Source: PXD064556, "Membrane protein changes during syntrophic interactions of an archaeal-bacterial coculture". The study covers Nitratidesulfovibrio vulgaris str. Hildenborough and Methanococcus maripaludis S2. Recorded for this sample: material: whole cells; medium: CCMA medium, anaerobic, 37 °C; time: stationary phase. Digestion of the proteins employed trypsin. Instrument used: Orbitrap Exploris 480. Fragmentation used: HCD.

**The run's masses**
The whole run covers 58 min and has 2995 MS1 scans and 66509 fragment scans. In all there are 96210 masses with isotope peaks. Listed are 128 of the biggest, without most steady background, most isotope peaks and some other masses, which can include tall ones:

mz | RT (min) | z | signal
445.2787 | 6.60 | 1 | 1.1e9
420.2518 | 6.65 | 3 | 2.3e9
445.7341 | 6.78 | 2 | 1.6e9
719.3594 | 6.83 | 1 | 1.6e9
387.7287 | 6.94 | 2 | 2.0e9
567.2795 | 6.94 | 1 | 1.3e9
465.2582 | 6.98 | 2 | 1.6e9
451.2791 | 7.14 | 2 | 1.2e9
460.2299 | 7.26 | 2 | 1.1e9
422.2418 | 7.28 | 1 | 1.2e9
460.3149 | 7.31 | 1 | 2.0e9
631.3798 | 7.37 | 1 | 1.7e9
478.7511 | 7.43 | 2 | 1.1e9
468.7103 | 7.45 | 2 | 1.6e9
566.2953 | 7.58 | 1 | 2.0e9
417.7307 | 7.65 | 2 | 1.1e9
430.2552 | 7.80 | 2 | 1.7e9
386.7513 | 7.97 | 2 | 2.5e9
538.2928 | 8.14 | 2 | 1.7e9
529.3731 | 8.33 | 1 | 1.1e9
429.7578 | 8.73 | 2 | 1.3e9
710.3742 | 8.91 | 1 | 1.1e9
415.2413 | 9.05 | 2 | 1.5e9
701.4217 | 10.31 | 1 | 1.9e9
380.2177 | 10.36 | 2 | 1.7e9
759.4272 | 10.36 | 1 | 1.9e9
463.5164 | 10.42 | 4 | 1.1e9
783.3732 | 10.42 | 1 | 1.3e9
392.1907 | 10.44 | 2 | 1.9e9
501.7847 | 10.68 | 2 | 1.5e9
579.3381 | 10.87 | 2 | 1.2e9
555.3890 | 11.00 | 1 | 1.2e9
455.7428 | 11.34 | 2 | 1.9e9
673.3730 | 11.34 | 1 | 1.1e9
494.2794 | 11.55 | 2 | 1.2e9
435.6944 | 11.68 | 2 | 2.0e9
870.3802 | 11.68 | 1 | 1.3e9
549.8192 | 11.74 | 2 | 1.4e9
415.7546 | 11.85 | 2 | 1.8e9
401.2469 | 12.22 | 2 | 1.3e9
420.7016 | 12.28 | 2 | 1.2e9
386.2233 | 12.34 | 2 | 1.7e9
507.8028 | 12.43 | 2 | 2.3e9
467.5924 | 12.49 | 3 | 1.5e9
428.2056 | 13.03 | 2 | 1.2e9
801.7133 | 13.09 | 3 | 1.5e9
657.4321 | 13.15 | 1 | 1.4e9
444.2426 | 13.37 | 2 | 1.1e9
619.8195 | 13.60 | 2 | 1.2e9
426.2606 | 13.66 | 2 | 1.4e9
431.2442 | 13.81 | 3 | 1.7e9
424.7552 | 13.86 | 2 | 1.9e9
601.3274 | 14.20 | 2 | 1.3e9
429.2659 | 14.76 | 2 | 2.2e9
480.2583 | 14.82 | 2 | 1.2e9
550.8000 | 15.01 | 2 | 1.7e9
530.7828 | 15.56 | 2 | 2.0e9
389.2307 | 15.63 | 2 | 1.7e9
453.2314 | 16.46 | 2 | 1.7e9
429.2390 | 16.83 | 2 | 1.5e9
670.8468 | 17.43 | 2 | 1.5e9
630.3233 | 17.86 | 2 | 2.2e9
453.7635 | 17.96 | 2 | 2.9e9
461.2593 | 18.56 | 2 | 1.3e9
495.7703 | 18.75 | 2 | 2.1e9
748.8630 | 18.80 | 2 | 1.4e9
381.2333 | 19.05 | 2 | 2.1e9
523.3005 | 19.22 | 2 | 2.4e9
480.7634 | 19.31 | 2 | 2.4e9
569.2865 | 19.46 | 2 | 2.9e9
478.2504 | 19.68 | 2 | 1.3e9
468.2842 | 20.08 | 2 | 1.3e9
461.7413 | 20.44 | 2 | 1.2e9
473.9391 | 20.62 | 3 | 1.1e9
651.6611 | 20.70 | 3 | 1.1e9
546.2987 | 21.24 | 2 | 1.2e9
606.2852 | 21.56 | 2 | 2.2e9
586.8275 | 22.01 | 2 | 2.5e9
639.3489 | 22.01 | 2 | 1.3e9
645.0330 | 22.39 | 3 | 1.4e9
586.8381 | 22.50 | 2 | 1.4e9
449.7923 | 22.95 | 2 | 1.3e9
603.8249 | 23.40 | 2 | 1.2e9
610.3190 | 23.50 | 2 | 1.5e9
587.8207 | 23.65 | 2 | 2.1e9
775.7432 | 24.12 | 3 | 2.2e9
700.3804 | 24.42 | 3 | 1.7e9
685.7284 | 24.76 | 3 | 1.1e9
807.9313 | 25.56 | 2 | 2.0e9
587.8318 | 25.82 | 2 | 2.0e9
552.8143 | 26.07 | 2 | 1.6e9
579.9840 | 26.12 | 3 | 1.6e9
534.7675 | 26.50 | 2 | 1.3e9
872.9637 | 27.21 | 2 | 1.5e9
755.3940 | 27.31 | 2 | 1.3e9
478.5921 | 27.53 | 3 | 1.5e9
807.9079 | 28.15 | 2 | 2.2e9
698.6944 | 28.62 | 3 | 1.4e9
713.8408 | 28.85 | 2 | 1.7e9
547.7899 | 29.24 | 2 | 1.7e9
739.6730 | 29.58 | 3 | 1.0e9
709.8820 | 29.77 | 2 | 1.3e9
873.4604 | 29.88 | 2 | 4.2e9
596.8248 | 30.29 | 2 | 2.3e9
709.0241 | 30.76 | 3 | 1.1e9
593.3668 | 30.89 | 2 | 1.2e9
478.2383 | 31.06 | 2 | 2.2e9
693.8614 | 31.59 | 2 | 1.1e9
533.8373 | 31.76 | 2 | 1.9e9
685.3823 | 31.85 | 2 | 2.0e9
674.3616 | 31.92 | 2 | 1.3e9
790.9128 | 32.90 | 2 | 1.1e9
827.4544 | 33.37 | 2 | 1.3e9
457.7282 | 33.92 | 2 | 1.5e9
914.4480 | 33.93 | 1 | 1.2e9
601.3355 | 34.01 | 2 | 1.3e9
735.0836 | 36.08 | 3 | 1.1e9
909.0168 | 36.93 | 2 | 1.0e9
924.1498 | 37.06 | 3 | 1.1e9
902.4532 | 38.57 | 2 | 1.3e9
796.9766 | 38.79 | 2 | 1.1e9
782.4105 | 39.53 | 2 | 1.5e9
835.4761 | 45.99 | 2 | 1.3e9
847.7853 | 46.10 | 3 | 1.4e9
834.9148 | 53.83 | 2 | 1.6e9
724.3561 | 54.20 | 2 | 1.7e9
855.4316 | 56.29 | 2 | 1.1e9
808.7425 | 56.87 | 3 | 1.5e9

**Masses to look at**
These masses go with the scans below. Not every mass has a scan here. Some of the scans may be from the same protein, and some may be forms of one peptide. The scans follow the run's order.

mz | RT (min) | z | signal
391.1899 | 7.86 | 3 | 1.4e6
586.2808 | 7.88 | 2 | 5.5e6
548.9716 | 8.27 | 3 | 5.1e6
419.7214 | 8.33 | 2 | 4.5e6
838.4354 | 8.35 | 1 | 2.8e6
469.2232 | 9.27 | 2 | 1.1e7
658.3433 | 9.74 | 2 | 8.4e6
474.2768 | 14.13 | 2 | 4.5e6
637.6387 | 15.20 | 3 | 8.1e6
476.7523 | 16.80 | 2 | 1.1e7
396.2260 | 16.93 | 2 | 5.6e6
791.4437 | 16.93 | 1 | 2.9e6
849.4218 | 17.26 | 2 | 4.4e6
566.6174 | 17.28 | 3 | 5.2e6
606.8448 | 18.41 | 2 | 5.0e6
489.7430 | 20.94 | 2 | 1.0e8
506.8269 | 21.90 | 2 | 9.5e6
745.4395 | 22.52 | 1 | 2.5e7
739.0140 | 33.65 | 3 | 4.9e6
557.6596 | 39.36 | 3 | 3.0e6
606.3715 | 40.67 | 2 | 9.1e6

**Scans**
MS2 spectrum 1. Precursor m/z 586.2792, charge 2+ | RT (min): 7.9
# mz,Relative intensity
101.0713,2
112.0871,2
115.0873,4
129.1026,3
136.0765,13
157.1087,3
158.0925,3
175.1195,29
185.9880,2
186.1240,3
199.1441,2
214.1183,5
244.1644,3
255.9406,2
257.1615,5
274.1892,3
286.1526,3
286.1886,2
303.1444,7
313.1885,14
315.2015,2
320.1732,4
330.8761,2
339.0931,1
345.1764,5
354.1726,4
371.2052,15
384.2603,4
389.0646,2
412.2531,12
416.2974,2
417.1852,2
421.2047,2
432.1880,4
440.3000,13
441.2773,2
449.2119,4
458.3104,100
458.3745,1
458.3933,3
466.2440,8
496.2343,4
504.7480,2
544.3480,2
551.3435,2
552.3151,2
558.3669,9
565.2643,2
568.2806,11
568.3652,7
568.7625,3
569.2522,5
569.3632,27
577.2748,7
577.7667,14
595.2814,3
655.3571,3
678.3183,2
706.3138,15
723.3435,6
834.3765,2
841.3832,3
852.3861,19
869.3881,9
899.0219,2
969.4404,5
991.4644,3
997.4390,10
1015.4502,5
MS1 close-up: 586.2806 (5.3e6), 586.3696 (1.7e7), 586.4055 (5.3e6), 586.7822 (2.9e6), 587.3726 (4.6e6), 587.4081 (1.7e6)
What it could be:
- YREQEYQR | 99%
Explained peaks:
  175.1195 y1
  466.2440 y3
  595.2814 y4
  723.3435 y5
  852.3861 y6
  504.7480 y7^2
  320.1732 b2
  449.2119 b3
  577.2748 b4
  706.3138 b5
  869.3881 b6
  997.4390 b7
  157.1087 y1-18
  158.0925 y1-17
  286.1526 y2-17
  834.3765 y6-18
  991.4644 y7-17
  496.2343 y7-17^2
  303.1444 b2-17
  432.1880 b3-17
  678.3183 a5
  841.3832 a6
  969.4404 a7
  577.7667 precursor-17^2
  101.0713 immonium Q
  112.0871 immonium R-17
  136.0765 immonium Y

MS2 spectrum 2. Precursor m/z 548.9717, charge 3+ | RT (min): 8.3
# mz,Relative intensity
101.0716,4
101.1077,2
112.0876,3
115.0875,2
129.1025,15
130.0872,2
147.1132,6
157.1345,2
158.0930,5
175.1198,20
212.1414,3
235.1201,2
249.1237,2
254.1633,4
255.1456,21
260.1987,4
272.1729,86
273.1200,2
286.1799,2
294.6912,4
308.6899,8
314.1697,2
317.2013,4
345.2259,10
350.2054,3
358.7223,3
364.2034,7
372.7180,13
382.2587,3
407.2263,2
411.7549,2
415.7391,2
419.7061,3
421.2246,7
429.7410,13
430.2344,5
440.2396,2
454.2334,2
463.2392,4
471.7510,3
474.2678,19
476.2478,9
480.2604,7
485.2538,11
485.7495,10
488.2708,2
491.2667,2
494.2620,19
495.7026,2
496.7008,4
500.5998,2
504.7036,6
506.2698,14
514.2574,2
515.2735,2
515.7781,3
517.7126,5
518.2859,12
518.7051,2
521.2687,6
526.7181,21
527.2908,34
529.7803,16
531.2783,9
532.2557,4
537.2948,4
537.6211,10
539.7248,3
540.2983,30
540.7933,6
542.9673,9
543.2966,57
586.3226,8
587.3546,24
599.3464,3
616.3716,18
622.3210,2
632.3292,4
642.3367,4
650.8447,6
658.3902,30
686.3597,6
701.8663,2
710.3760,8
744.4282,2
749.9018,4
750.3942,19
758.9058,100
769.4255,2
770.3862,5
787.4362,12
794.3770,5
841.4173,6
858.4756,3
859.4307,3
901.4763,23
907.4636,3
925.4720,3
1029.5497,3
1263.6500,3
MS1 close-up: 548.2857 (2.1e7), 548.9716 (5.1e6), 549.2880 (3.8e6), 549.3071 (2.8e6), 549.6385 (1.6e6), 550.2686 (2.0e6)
What it could be:
- KPRPHQNEALEAVR | 99%
Explained peaks:
  175.1198 y1
  345.2259 y3
  474.2678 y4
  587.3546 y5
  658.3902 y6
  787.4362 y7
  901.4763 y8
  515.2735 y9^2
  1263.6500 y11
  632.3292 y11^2
  710.3760 y12^2
  758.9058 y13^2
  382.2587 b3
  616.3716 b5
  308.6899 b5^2
  744.4282 b6
  372.7180 b6^2
  858.4756 b7
  429.7410 b7^2
  494.2620 b8^2
  529.7803 b9^2
  586.3226 b10^2
  650.8447 b11^2
  686.3597 b12^2
  158.0930 y1-17
  769.4255 y7-18
  506.2698 y9-18^2
  701.8663 y12-17^2
  749.9018 y13-18^2
  750.3942 y13-17^2
  599.3464 b5-17
  364.2034 b6-17^2
  421.2246 b7-17^2
  485.2538 b8-18^2
  485.7495 b8-17^2
  521.2687 b9-17^2
  642.3367 b11-17^2
  101.1077 a1
  542.9673 precursor-18^3
  543.2966 precursor-17^3
  235.1201 internal PH
  254.1633 internal PR
  314.1697 internal EAL
  101.0716 immonium Q
  112.0876 immonium R-17

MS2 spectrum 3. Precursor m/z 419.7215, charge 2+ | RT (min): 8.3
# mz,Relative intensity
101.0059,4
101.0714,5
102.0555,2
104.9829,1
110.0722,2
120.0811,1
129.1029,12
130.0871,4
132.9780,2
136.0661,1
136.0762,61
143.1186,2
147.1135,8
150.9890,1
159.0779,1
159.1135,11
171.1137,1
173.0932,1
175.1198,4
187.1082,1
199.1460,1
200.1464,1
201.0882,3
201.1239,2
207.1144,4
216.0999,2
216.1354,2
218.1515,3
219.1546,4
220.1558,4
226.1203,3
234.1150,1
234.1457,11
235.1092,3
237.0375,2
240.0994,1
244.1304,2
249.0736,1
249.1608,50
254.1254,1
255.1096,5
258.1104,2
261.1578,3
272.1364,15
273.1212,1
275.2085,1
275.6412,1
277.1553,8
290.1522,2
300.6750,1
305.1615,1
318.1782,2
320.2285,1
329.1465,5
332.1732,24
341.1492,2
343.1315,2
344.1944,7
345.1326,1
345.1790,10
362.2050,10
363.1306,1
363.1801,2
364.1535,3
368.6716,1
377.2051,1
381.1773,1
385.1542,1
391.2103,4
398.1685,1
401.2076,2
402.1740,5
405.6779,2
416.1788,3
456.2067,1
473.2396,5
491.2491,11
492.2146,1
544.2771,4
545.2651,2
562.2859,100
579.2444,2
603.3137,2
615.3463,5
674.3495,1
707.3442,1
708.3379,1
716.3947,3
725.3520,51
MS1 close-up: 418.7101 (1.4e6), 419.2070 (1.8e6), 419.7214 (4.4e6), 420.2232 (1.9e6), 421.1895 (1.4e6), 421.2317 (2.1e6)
What it could be:
- LYAEQSK | 99%
Explained peaks:
  147.1135 y1
  234.1457 y2
  362.2050 y3
  491.2491 y4
  562.2859 y5
  725.3520 y6
  363.1801 y6^2
  277.1553 b2
  129.1029 y1-18
  130.0871 y1-17
  216.1354 y2-18
  344.1944 y3-18
  345.1790 y3-17
  473.2396 y4-18
  544.2771 y5-18
  545.2651 y5-17
  707.3442 y6-18
  249.1608 a2
  173.0932 internal AE-28
  201.0882 internal AE
  207.1144 internal YA-28
  216.0999 internal QS
  235.1092 internal YA
  240.0994 internal EQ-18
  258.1104 internal EQ
  329.1465 internal AEQ
  364.1535 internal YAE
  416.1788 internal AEQS
  492.2146 internal YAEQ
  101.0714 immonium Q
  102.0555 immonium E
  136.0762 immonium Y

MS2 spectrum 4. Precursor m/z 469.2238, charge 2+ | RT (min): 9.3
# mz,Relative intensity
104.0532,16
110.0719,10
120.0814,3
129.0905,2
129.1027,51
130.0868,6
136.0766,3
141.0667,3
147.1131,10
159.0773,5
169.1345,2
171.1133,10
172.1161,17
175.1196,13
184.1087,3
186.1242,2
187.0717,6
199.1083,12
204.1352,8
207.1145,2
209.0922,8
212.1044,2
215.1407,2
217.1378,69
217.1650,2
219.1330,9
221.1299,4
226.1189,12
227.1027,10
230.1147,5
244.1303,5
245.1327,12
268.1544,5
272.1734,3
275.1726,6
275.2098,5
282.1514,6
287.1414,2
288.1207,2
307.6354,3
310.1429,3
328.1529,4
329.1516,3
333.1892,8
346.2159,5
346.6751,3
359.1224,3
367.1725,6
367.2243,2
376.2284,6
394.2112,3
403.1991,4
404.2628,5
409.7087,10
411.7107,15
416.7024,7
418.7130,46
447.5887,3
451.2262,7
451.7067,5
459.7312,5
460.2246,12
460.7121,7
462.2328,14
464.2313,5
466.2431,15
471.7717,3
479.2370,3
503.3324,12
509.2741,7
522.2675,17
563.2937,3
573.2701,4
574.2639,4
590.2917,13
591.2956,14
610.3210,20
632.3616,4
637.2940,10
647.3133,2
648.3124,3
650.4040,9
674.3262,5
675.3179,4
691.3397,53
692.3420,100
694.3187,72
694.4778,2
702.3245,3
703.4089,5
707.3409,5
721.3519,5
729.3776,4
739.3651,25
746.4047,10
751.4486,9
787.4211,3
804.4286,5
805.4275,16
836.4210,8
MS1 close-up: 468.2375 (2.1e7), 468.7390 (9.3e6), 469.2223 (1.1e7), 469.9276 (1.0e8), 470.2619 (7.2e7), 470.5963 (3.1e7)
What it could be:
- DKGDAFER | 99%
Explained peaks:
  175.1196 y1
  522.2675 y4
  637.2940 y5
  694.3187 y6
  411.7107 y7^2
  244.1303 b2
  310.1429 y5-18^2
  403.1991 y7-17^2
  226.1189 b2-18
  227.1027 b2-17
  460.7121 precursor-17^2
  120.0814 immonium F
Probable co-eluting peptide: TGHAVPVNDEIKK (3+, m/z 469.93): y1 147.1131, b2 159.0773, y2 275.2098, b4 367.1725, b5 466.2431, b6 563.2937, y5 632.3616, y6 746.4047

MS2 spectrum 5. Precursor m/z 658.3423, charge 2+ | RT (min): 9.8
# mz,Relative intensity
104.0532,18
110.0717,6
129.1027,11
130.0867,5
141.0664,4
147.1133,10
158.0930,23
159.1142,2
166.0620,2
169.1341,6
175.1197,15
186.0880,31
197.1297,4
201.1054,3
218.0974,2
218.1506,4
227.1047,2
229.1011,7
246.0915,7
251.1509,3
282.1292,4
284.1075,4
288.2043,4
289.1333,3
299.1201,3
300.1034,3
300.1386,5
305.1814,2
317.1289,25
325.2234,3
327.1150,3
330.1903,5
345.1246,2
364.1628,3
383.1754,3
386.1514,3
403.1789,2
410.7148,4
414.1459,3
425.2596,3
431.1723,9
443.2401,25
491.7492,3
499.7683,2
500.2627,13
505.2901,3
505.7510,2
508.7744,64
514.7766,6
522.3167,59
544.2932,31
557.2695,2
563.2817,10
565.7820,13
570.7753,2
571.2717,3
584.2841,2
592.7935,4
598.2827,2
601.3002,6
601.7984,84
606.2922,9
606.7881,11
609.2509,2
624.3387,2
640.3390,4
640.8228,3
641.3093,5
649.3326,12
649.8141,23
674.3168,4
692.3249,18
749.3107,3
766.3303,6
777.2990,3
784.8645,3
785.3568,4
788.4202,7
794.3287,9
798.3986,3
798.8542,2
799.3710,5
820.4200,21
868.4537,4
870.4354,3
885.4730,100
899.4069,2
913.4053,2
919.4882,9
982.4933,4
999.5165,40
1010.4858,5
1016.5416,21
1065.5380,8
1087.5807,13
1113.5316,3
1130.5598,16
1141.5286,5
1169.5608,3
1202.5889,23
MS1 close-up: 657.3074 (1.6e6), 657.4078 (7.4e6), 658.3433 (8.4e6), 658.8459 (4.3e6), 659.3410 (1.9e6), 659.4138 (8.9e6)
What it could be: unassigned

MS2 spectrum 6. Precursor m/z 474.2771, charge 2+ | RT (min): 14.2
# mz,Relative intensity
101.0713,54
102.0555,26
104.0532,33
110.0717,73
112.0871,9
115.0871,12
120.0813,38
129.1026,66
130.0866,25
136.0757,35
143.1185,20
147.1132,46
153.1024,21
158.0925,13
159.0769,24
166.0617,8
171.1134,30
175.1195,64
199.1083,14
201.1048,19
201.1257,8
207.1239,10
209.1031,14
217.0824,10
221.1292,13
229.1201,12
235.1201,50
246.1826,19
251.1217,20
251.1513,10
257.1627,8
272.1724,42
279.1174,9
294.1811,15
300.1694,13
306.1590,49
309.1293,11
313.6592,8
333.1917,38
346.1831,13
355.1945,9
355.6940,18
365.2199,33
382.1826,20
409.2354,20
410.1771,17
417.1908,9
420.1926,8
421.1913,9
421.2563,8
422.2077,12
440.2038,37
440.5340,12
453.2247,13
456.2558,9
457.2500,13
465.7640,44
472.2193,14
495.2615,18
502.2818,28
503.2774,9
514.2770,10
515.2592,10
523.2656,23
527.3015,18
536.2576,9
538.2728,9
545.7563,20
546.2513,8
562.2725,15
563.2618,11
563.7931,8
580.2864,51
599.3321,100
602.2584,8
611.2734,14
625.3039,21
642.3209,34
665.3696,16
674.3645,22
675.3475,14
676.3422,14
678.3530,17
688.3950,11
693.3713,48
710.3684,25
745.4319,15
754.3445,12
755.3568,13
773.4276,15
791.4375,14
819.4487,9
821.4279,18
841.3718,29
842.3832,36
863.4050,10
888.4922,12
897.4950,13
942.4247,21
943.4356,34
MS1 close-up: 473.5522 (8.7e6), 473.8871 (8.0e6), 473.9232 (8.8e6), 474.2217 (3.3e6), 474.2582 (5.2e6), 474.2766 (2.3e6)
What it could be:
- RLAGEFVR | 70%
Explained peaks:
  175.1195 y1
  421.2563 y3
  678.3530 y6
  791.4375 y7
  527.3015 b5
  674.3645 b6
  773.4276 b7
  158.0925 y1-17
  257.1627 y2-17
  745.4319 a7
  465.7640 precursor-17^2
  102.0555 immonium E
  112.0871 immonium R-17
  120.0813 immonium F
Probable co-eluting peptide: TGNHLGIQPHAFK (3+, m/z 473.92): y1 147.1132, b2 159.0769, y2 294.1811, y3 365.2199, b4 410.1771, y4 502.2818, b5 523.2656, b6 580.2864, y5 599.3321, b7 693.3713, b8 821.4279, y8 897.4950

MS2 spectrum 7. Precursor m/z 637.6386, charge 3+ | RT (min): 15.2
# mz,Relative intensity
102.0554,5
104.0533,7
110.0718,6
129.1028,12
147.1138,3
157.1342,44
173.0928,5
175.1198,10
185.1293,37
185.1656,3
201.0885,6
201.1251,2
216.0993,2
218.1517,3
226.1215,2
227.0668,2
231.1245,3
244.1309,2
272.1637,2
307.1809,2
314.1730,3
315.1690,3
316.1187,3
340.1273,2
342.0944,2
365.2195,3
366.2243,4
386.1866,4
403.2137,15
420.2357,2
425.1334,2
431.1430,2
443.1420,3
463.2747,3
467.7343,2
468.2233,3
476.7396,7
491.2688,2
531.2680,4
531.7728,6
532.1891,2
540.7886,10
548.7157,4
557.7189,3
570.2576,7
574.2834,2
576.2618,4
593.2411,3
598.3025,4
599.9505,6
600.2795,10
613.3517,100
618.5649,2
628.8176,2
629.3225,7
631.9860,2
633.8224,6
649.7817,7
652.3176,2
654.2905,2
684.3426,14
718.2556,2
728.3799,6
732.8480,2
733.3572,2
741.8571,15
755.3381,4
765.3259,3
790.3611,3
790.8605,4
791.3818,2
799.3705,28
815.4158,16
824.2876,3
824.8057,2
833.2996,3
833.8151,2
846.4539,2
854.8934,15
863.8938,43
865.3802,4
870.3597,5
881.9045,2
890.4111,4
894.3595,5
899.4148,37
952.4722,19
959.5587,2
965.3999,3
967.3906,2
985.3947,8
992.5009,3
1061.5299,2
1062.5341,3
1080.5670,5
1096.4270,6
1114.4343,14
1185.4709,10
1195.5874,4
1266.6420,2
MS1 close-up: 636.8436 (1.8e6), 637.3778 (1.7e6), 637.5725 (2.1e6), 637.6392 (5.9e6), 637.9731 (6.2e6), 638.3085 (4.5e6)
What it could be:
- LAEDDTADKHSDPLPMR | 99%
Explained peaks:
  175.1198 y1
  403.2137 y3
  613.3517 y5
  307.1809 y5^2
  728.3799 y6
  815.4158 y7
  952.4722 y8
  476.7396 y8^2
  1080.5670 y9
  540.7886 y9^2
  1195.5874 y10
  598.3025 y10^2
  1266.6420 y11
  633.8224 y11^2
  684.3426 y12^2
  741.8571 y13^2
  799.3705 y14^2
  863.8938 y15^2
  576.2618 y15^3
  899.4148 y16^2
  185.1293 b2
  314.1730 b3
  649.7817 b12^2
  386.1866 y3-17
  467.7343 y8-18^2
  468.2233 y8-17^2
  732.8480 y13-18^2
  790.3611 y14-18^2
  790.8605 y14-17^2
  854.8934 y15-18^2
  890.4111 y16-18^2
  157.1342 a2
  173.0928 internal TA
  201.0885 internal AE
  244.1309 internal DK
  315.1690 internal ADK
  340.1273 internal HSD
  431.1430 internal AEDD
  102.0554 immonium E
  104.0533 immonium M
  110.0718 immonium H

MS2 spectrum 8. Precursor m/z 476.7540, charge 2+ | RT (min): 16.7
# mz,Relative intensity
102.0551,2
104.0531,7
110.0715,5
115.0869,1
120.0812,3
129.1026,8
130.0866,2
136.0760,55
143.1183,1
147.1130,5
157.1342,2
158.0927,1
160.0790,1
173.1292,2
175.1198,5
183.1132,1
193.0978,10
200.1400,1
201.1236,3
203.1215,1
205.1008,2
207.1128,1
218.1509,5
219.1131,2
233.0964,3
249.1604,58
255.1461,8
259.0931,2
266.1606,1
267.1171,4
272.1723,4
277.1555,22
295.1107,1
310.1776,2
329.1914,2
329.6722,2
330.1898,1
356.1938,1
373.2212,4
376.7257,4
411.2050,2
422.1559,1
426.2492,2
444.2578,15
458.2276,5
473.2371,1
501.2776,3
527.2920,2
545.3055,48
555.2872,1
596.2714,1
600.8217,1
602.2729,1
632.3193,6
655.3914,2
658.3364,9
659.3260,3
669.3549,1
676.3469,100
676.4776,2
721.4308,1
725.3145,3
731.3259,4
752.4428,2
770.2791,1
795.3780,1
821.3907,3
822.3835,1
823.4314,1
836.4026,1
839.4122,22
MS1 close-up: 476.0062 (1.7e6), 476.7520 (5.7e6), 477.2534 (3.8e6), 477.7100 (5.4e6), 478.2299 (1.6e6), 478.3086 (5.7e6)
What it could be:
- LYMTATPR | 99%
Explained peaks:
  175.1198 y1
  272.1723 y2
  373.2212 y3
  444.2578 y4
  545.3055 y5
  676.3469 y6
  839.4122 y7
  277.1555 b2
  158.0927 y1-17
  255.1461 y2-17
  356.1938 y3-17
  426.2492 y4-18
  527.2920 y5-18
  658.3364 y6-18
  659.3260 y6-17
  329.6722 y6-18^2
  822.3835 y7-17
  411.2050 y7-18^2
  249.1604 a2
  205.1008 internal MT-28
  233.0964 internal MT
  267.1171 internal YM-28
  295.1107 internal YM
  104.0531 immonium M
  136.0760 immonium Y

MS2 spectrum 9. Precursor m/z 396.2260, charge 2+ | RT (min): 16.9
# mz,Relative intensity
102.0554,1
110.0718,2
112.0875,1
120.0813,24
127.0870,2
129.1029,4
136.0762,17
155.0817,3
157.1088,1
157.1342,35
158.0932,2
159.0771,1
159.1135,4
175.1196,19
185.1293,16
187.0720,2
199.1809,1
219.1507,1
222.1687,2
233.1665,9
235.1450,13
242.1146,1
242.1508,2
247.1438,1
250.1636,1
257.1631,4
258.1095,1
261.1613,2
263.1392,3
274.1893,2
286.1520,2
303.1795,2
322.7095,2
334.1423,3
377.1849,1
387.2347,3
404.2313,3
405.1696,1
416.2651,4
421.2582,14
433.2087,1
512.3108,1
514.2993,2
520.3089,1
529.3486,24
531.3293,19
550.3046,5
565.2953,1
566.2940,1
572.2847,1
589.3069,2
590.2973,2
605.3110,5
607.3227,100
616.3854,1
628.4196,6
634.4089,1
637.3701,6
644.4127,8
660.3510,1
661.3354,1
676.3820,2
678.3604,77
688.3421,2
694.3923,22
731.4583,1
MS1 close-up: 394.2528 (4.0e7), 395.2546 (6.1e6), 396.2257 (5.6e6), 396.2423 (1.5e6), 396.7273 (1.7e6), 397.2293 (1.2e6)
What it could be:
- LAGEFVR | 98%
Explained peaks:
  175.1196 y1
  274.1893 y2
  421.2582 y3
  550.3046 y4
  607.3227 y5
  678.3604 y6
  185.1293 b2
  242.1508 b3
  157.1088 y1-18
  158.0932 y1-17
  257.1631 y2-17
  404.2313 y3-17
  589.3069 y5-18
  590.2973 y5-17
  660.3510 y6-18
  661.3354 y6-17
  157.1342 a2
  159.0771 internal GE-28
  187.0720 internal GE
  219.1507 internal FV-28
  247.1438 internal FV
  258.1095 internal AGE
  334.1423 internal GEF
  433.2087 internal GEFV
  102.0554 immonium E
  112.0875 immonium R-17
  120.0813 immonium F

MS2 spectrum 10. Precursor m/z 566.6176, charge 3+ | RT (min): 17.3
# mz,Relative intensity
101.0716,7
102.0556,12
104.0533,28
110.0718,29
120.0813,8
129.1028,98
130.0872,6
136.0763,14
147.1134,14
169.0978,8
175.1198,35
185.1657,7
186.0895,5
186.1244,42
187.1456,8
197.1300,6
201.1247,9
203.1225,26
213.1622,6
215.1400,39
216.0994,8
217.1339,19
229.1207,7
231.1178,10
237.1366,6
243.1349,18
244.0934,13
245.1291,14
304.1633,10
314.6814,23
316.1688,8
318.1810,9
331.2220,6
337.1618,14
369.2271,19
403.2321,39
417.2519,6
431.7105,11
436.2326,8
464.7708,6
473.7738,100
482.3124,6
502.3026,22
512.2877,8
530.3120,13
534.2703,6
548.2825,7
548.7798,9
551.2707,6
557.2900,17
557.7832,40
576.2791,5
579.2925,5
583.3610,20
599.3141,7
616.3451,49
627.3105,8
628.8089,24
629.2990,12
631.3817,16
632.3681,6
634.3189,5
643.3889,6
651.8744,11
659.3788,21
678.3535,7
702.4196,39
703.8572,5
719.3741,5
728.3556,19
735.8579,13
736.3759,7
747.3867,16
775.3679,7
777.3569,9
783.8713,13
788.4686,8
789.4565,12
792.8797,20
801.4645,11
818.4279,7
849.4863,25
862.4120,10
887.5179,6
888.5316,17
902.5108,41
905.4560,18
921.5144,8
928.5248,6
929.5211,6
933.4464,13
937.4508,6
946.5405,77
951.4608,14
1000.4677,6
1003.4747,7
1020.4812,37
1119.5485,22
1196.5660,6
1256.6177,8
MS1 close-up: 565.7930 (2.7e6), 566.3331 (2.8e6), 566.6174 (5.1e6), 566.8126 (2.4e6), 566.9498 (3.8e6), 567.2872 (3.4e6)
What it could be:
- LEAQHVDGTMNVVER | 99%
Explained peaks:
  175.1198 y1
  304.1633 y2
  403.2321 y3
  502.3026 y4
  616.3451 y5
  747.3867 y6
  905.4560 y8
  1020.4812 y9
  1119.5485 y10
  1256.6177 y11
  628.8089 y11^2
  728.3556 y13^2
  792.8797 y14^2
  243.1349 b2
  579.2925 b5
  678.3535 b6
  951.4608 b9
  599.3141 y5-17
  551.2707 y10-18^2
  783.8713 y14-18^2
  933.4464 b9-18
  215.1400 a2
  337.1618 internal AQH
  436.2326 internal AQHV
  101.0716 immonium Q
  102.0556 immonium E
  104.0533 immonium M
  110.0718 immonium H

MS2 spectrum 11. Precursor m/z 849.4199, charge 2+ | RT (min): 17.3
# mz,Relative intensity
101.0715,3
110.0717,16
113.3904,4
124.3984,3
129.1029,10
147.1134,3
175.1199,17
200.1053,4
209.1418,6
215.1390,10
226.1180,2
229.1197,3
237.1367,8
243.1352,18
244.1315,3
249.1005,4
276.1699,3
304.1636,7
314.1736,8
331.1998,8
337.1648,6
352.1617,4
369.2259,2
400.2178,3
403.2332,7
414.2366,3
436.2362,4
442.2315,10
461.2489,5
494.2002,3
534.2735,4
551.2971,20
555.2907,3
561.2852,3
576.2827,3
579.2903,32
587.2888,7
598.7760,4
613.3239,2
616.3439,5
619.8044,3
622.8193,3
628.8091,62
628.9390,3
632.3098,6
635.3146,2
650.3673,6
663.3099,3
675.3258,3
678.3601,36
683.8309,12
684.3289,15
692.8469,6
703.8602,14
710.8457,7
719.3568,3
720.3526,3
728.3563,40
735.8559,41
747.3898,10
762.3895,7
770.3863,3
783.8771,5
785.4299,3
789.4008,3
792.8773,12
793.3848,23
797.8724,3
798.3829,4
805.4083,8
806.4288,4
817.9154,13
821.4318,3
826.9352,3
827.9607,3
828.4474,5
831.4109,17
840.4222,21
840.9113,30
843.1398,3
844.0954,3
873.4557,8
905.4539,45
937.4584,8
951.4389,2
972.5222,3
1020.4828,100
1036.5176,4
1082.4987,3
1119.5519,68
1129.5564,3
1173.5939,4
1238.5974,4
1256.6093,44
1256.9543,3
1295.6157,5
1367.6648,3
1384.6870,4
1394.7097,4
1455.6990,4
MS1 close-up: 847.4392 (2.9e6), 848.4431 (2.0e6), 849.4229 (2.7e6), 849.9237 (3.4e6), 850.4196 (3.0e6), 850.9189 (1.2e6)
Same neutral mass as scan 10, in a different charge state and at about the same time. Recurring here: that scan's y6, y8, y9, y10, y11, y11^2, y13^2 and y14^2.
What it could be:
- LEAQHVDGTMNVVER | 99%
Explained peaks:
  175.1199 y1
  304.1636 y2
  403.2332 y3
  616.3439 y5
  747.3898 y6
  905.4539 y8
  1020.4828 y9
  1119.5519 y10
  1256.6093 y11
  628.8091 y11^2
  692.8469 y12^2
  1455.6990 y13
  728.3563 y13^2
  792.8773 y14^2
  243.1352 b2
  314.1736 b3
  442.2315 b4
  579.2903 b5
  678.3601 b6
  793.3848 b7
  1082.4987 b10
  598.7760 b11^2
  1295.6157 b12
  831.4109 y7-17
  1238.5974 y11-18
  619.8044 y11-18^2
  683.8309 y12-18^2
  684.3289 y12-17^2
  719.3568 y13-18^2
  783.8771 y14-18^2
  561.2852 b5-18
  215.1390 a2
  414.2366 a4
  551.2971 a5
  650.3673 a6
  840.4222 precursor-18^2
  840.9113 precursor-17^2
  200.1053 internal AQ
  209.1418 internal HV-28
  229.1197 internal VE
  237.1367 internal HV
  337.1648 internal AQH
  352.1617 internal HVD
  101.0715 immonium Q
  110.0717 immonium H

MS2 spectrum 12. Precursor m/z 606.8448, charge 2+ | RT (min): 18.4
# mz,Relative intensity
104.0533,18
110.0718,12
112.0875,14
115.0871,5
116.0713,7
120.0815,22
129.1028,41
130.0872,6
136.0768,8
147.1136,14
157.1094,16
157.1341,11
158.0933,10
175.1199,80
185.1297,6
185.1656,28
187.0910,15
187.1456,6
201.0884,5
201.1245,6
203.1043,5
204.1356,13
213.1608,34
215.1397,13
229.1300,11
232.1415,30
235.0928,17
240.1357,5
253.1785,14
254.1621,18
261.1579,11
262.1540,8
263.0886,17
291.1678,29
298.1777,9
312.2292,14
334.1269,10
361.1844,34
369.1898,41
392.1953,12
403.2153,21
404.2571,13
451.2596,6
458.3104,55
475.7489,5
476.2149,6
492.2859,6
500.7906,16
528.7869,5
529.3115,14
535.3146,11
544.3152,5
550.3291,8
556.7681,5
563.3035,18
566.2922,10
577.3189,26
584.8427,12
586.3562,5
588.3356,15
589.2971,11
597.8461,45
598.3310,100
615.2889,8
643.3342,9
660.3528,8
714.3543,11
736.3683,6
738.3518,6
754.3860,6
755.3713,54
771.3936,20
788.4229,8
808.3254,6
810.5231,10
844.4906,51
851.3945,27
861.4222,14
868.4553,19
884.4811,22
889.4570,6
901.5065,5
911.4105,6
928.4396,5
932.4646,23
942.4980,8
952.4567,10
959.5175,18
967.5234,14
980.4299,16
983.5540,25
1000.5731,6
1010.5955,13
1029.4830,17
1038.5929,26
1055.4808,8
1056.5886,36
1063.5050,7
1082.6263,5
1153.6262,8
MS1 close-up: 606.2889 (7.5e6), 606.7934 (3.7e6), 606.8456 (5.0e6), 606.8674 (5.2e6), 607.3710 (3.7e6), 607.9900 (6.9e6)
What it could be:
- RPDTGIDLVAR | 99%
Explained peaks:
  175.1199 y1
  458.3104 y4
  844.4906 y8
  959.5175 y9
  528.7869 y10^2
  254.1621 b2
  369.1898 b3
  755.3713 b7
  868.4553 b8
  967.5234 b9
  157.1094 y1-18
  158.0933 y1-17
  229.1300 y2-17
  942.4980 y9-17
  738.3518 b7-17
  475.7489 b9-17^2
  598.3310 precursor-17^2
  112.0875 immonium R-17
Probable co-eluting peptide: MMAFVRDEGR (2+, m/z 606.29): y2 232.1415, b2 263.0886, b3 334.1269, y3 361.1844, y4 476.2149, b6 736.3683, b7 851.3945, b8 980.4299

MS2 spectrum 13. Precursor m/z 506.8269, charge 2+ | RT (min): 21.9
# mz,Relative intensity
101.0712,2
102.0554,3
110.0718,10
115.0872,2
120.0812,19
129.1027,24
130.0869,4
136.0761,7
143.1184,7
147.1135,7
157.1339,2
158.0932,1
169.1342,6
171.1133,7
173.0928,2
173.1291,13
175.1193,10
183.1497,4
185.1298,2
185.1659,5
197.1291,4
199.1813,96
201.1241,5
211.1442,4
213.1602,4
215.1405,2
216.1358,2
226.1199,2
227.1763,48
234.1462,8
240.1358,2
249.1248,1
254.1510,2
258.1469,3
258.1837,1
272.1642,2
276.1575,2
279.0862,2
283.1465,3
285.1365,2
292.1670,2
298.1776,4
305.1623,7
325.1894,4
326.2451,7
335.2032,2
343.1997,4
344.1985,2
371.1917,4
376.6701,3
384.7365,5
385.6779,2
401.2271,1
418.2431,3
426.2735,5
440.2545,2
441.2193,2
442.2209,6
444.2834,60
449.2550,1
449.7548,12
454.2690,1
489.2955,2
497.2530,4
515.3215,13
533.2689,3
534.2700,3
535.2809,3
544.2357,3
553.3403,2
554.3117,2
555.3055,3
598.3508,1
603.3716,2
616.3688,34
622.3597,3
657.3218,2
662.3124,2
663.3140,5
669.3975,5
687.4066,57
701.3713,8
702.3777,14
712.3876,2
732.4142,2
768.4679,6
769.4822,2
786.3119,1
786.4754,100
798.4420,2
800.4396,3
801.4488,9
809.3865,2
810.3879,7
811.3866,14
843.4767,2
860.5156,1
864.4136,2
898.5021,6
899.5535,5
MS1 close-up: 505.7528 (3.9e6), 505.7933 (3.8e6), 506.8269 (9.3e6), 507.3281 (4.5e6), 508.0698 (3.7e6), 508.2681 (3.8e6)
What it could be:
- LIVATAPLSK | 99%
Explained peaks:
  147.1135 y1
  234.1462 y2
  444.2834 y4
  515.3215 y5
  616.3688 y6
  687.4066 y7
  786.4754 y8
  899.5535 y9
  227.1763 b2
  326.2451 b3
  129.1027 y1-18
  130.0869 y1-17
  216.1358 y2-18
  426.2735 y4-18
  669.3975 y7-18
  335.2032 y7-18^2
  768.4679 y8-18
  384.7365 y8-18^2
  199.1813 a2
  143.1184 internal VA-28
  171.1133 internal VA
  173.0928 internal AT
  173.1291 internal LS-28
  183.1497 internal PL-28
  185.1659 internal IV-28
  201.1241 internal LS
  211.1442 internal PL
  213.1602 internal IV
  254.1510 internal VAT-18
  272.1642 internal VAT
  298.1776 internal PLS
  343.1997 internal VATA
Probable co-eluting peptide: HFGMAIKETIIEK (3+, m/z 506.28): y2 276.1575, b2 285.1365, b5 544.2357, y5 603.3716, b6 657.3218, y6 732.4142, y7 860.5156

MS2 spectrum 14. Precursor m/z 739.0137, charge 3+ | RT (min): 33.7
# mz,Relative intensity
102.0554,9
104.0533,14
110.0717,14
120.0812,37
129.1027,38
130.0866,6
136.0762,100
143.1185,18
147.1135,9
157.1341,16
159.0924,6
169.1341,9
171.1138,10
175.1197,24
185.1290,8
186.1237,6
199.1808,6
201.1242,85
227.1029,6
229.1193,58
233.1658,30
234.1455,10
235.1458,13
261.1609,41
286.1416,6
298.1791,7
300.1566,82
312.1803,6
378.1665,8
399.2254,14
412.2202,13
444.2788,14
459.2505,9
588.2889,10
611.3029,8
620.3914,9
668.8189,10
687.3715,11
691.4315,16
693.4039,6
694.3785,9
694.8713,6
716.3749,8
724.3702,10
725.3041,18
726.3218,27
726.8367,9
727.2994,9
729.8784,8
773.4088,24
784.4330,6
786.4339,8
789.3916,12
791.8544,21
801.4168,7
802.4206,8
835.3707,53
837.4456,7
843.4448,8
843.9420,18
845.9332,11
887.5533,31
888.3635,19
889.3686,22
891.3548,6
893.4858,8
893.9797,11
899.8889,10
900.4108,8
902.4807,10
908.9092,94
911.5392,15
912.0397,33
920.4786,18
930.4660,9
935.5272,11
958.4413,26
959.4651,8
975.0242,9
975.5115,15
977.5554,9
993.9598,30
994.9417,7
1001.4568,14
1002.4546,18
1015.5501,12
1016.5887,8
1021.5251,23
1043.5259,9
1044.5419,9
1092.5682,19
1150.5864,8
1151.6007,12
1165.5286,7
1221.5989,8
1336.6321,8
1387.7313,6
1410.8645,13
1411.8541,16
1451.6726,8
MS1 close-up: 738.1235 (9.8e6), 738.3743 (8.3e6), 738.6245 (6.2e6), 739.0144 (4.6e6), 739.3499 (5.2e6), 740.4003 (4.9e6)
What it could be:
- DIAVFSMDDEATFGKEFHR | 99%
Explained peaks:
  175.1197 y1
  312.1803 y2
  459.2505 y3
  588.2889 y4
  773.4088 y6
  920.4786 y7
  1021.5251 y8
  1092.5682 y9
  1221.5989 y10
  611.3029 y10^2
  1336.6321 y11
  668.8189 y11^2
  1451.6726 y12
  791.8544 y13^2
  835.3707 y14^2
  908.9092 y15^2
  958.4413 y16^2
  993.9598 y17^2
  229.1193 b2
  300.1566 b3
  399.2254 b4
  201.1242 a2
  143.1185 internal AV-28
  157.1341 internal IA-28
  171.1138 internal AV
  185.1290 internal IA
  186.1237 internal GK
  102.0554 immonium E
  104.0533 immonium M
  110.0717 immonium H
  120.0812 immonium F
Probable co-eluting peptide: MHGLGNDYIYVDAISQKIENPNEISK (4+, m/z 737.87): y1 147.1135, y2 234.1455, y6 687.3715, b7 725.3041, y7 801.4168, b9 1001.4568

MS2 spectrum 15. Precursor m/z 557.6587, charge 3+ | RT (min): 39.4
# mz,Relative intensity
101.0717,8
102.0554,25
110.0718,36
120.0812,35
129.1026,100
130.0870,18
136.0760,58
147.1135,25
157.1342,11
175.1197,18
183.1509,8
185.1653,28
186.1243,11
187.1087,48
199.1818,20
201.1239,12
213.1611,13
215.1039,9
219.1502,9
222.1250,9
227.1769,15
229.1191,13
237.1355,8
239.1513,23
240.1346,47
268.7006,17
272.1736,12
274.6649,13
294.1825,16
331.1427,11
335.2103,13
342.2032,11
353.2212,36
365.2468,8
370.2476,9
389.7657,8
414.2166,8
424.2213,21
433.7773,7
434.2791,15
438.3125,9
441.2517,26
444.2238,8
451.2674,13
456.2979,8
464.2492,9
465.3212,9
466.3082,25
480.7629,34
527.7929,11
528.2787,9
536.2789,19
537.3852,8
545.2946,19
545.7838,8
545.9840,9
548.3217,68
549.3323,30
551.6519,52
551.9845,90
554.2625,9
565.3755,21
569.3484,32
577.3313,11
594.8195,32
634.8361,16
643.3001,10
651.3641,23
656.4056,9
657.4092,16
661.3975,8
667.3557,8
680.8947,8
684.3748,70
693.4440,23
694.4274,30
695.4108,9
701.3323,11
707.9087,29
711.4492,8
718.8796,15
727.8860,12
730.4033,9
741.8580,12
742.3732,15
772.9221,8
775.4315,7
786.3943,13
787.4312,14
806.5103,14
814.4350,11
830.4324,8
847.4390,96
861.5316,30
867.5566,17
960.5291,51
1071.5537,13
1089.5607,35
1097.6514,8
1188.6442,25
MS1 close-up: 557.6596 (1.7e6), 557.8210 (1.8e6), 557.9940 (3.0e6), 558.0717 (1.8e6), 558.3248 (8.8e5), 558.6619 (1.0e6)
What it could be:
- QKIIVELYDKFFK | 99%
Explained peaks:
  147.1135 y1
  294.1825 y2
  441.2517 y3
  569.3484 y4
  684.3748 y5
  847.4390 y6
  424.2213 y6^2
  960.5291 y7
  480.7629 y7^2
  1089.5607 y8
  545.2946 y8^2
  1188.6442 y9
  594.8195 y9^2
  651.3641 y10^2
  707.9087 y11^2
  370.2476 b3
  711.4492 b6
  129.1026 y1-18
  130.0870 y1-17
  667.3557 y5-17
  1071.5537 y8-18
  536.2789 y8-18^2
  239.1513 b2-18
  240.1346 b2-17
  353.2212 b3-17
  465.3212 b4-18
  466.3082 b4-17
  565.3755 b5-17
  806.5103 b7-18
  101.0717 a1
  551.6519 precursor-18^3
  551.9845 precursor-17^3
  185.1653 internal IV-28
  199.1818 internal II-28
  201.1239 internal VE-28
  213.1611 internal IV
  227.1769 internal II
  229.1191 internal VE
  342.2032 internal IVE
  554.2625 internal YDKF
  102.0554 immonium E
  120.0812 immonium F
  136.0760 immonium Y

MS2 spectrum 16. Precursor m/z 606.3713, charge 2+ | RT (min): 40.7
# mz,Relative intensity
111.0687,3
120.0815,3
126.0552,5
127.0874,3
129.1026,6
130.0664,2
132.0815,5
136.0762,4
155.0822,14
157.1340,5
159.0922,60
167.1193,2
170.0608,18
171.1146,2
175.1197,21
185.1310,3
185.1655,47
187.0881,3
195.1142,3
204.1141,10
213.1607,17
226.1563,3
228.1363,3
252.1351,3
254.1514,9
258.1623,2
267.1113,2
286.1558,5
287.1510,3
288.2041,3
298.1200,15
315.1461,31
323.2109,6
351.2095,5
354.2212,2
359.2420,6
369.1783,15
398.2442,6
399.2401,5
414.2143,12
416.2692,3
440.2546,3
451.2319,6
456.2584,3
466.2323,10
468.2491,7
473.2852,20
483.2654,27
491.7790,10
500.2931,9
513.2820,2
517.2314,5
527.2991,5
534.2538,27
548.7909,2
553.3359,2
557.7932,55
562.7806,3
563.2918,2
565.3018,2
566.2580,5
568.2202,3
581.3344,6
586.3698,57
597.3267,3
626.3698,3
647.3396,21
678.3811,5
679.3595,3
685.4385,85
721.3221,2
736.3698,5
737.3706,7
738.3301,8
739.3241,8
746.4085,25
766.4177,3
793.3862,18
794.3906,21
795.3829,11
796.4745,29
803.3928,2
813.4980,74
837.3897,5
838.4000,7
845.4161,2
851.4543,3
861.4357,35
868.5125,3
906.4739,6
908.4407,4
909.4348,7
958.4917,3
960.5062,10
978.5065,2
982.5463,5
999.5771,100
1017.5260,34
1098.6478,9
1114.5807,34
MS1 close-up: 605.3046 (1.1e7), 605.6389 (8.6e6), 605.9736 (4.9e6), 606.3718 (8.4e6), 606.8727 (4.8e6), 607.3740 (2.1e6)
What it could be:
- IVWQVLNALR | 99%
Explained peaks:
  175.1197 y1
  288.2041 y2
  359.2420 y3
  473.2852 y4
  586.3698 y5
  685.4385 y6
  813.4980 y7
  999.5771 y8
  500.2931 y8^2
  1098.6478 y9
  213.1607 b2
  399.2401 b3
  527.2991 b4
  626.3698 b5
  456.2584 y4-17
  796.4745 y7-17
  982.5463 y8-17
  491.7790 y8-17^2
  185.1655 a2
  157.1340 internal AL-28
  185.1310 internal AL
  228.1363 internal QV
  258.1623 internal VW-28
  286.1558 internal VW
  287.1510 internal WQ-28
  315.1461 internal WQ
  398.2442 internal VLNA
  414.2143 internal VWQ
  513.2820 internal VWQV
  159.0922 immonium W
Probable co-eluting peptide: EHWDIGVALGGLDFER (3+, m/z 605.30): b2 267.1113, y3 451.2319, y4 566.2580, b4 568.2202, y6 736.3698, y7 793.3862, b7 837.3897, y8 906.4739

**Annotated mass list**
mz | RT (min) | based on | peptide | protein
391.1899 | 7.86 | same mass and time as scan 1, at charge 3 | YREQEYQR | Adenine specific DNA methyltransferase, putative (Q72A22)
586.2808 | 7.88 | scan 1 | YREQEYQR | Adenine specific DNA methyltransferase, putative (Q72A22)
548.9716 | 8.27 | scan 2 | KPRPHQNEALEAVR | Adenine specific DNA methyltransferase, putative (Q72A22)
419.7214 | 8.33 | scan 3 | LYAEQSK | Adenine specific DNA methyltransferase, putative (Q72A22)
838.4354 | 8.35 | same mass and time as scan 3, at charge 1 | LYAEQSK | Adenine specific DNA methyltransferase, putative (Q72A22)
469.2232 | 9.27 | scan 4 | DKGDAFER | Adenine specific DNA methyltransferase, putative (Q72A22)
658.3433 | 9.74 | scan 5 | unknown | -
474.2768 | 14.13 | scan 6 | RLAGEFVR (uncertain) | Adenine specific DNA methyltransferase, putative (Q72A22), if the peptide is right
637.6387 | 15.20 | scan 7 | LAEDDTADKHSDPLPMR | Adenine specific DNA methyltransferase, putative (Q72A22)
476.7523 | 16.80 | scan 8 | LYMTATPR | Adenine specific DNA methyltransferase, putative (Q72A22)
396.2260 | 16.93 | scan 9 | LAGEFVR | Adenine specific DNA methyltransferase, putative (Q72A22)
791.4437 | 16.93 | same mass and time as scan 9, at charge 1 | LAGEFVR | Adenine specific DNA methyltransferase, putative (Q72A22)
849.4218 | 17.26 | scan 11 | LEAQHVDGTMNVVER | Adenine specific DNA methyltransferase, putative (Q72A22)
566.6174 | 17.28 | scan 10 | LEAQHVDGTMNVVER | Adenine specific DNA methyltransferase, putative (Q72A22)
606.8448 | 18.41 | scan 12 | RPDTGIDLVAR | Adenine specific DNA methyltransferase, putative (Q72A22)
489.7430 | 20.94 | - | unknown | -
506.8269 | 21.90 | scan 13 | LIVATAPLSK | Adenine specific DNA methyltransferase, putative (Q72A22)
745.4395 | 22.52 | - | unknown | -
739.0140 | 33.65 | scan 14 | DIAVFSMDDEATFGKEFHR | Adenine specific DNA methyltransferase, putative (Q72A22)
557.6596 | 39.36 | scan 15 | QKIIVELYDKFFK | Adenine specific DNA methyltransferase, putative (Q72A22)
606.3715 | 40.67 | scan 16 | IVWQVLNALR | Adenine specific DNA methyltransferase, putative (Q72A22)

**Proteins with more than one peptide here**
- Scans 1, 2, 3, 4, 7, 8, 9, 10, 11, 12, 13, 14, 15 and 16: 13 peptides of Adenine specific DNA methyltransferase, putative (DVU_2175, Q72A22, Nitratidesulfovibrio vulgaris). These scans cover residues 9-24, 59-69, 109-118, 164-177, 349-363, 370-388, 449-465, 480-486, 500-514, 612-621 and 824-836 of its 1595 residues. Scan 6 may belong here too.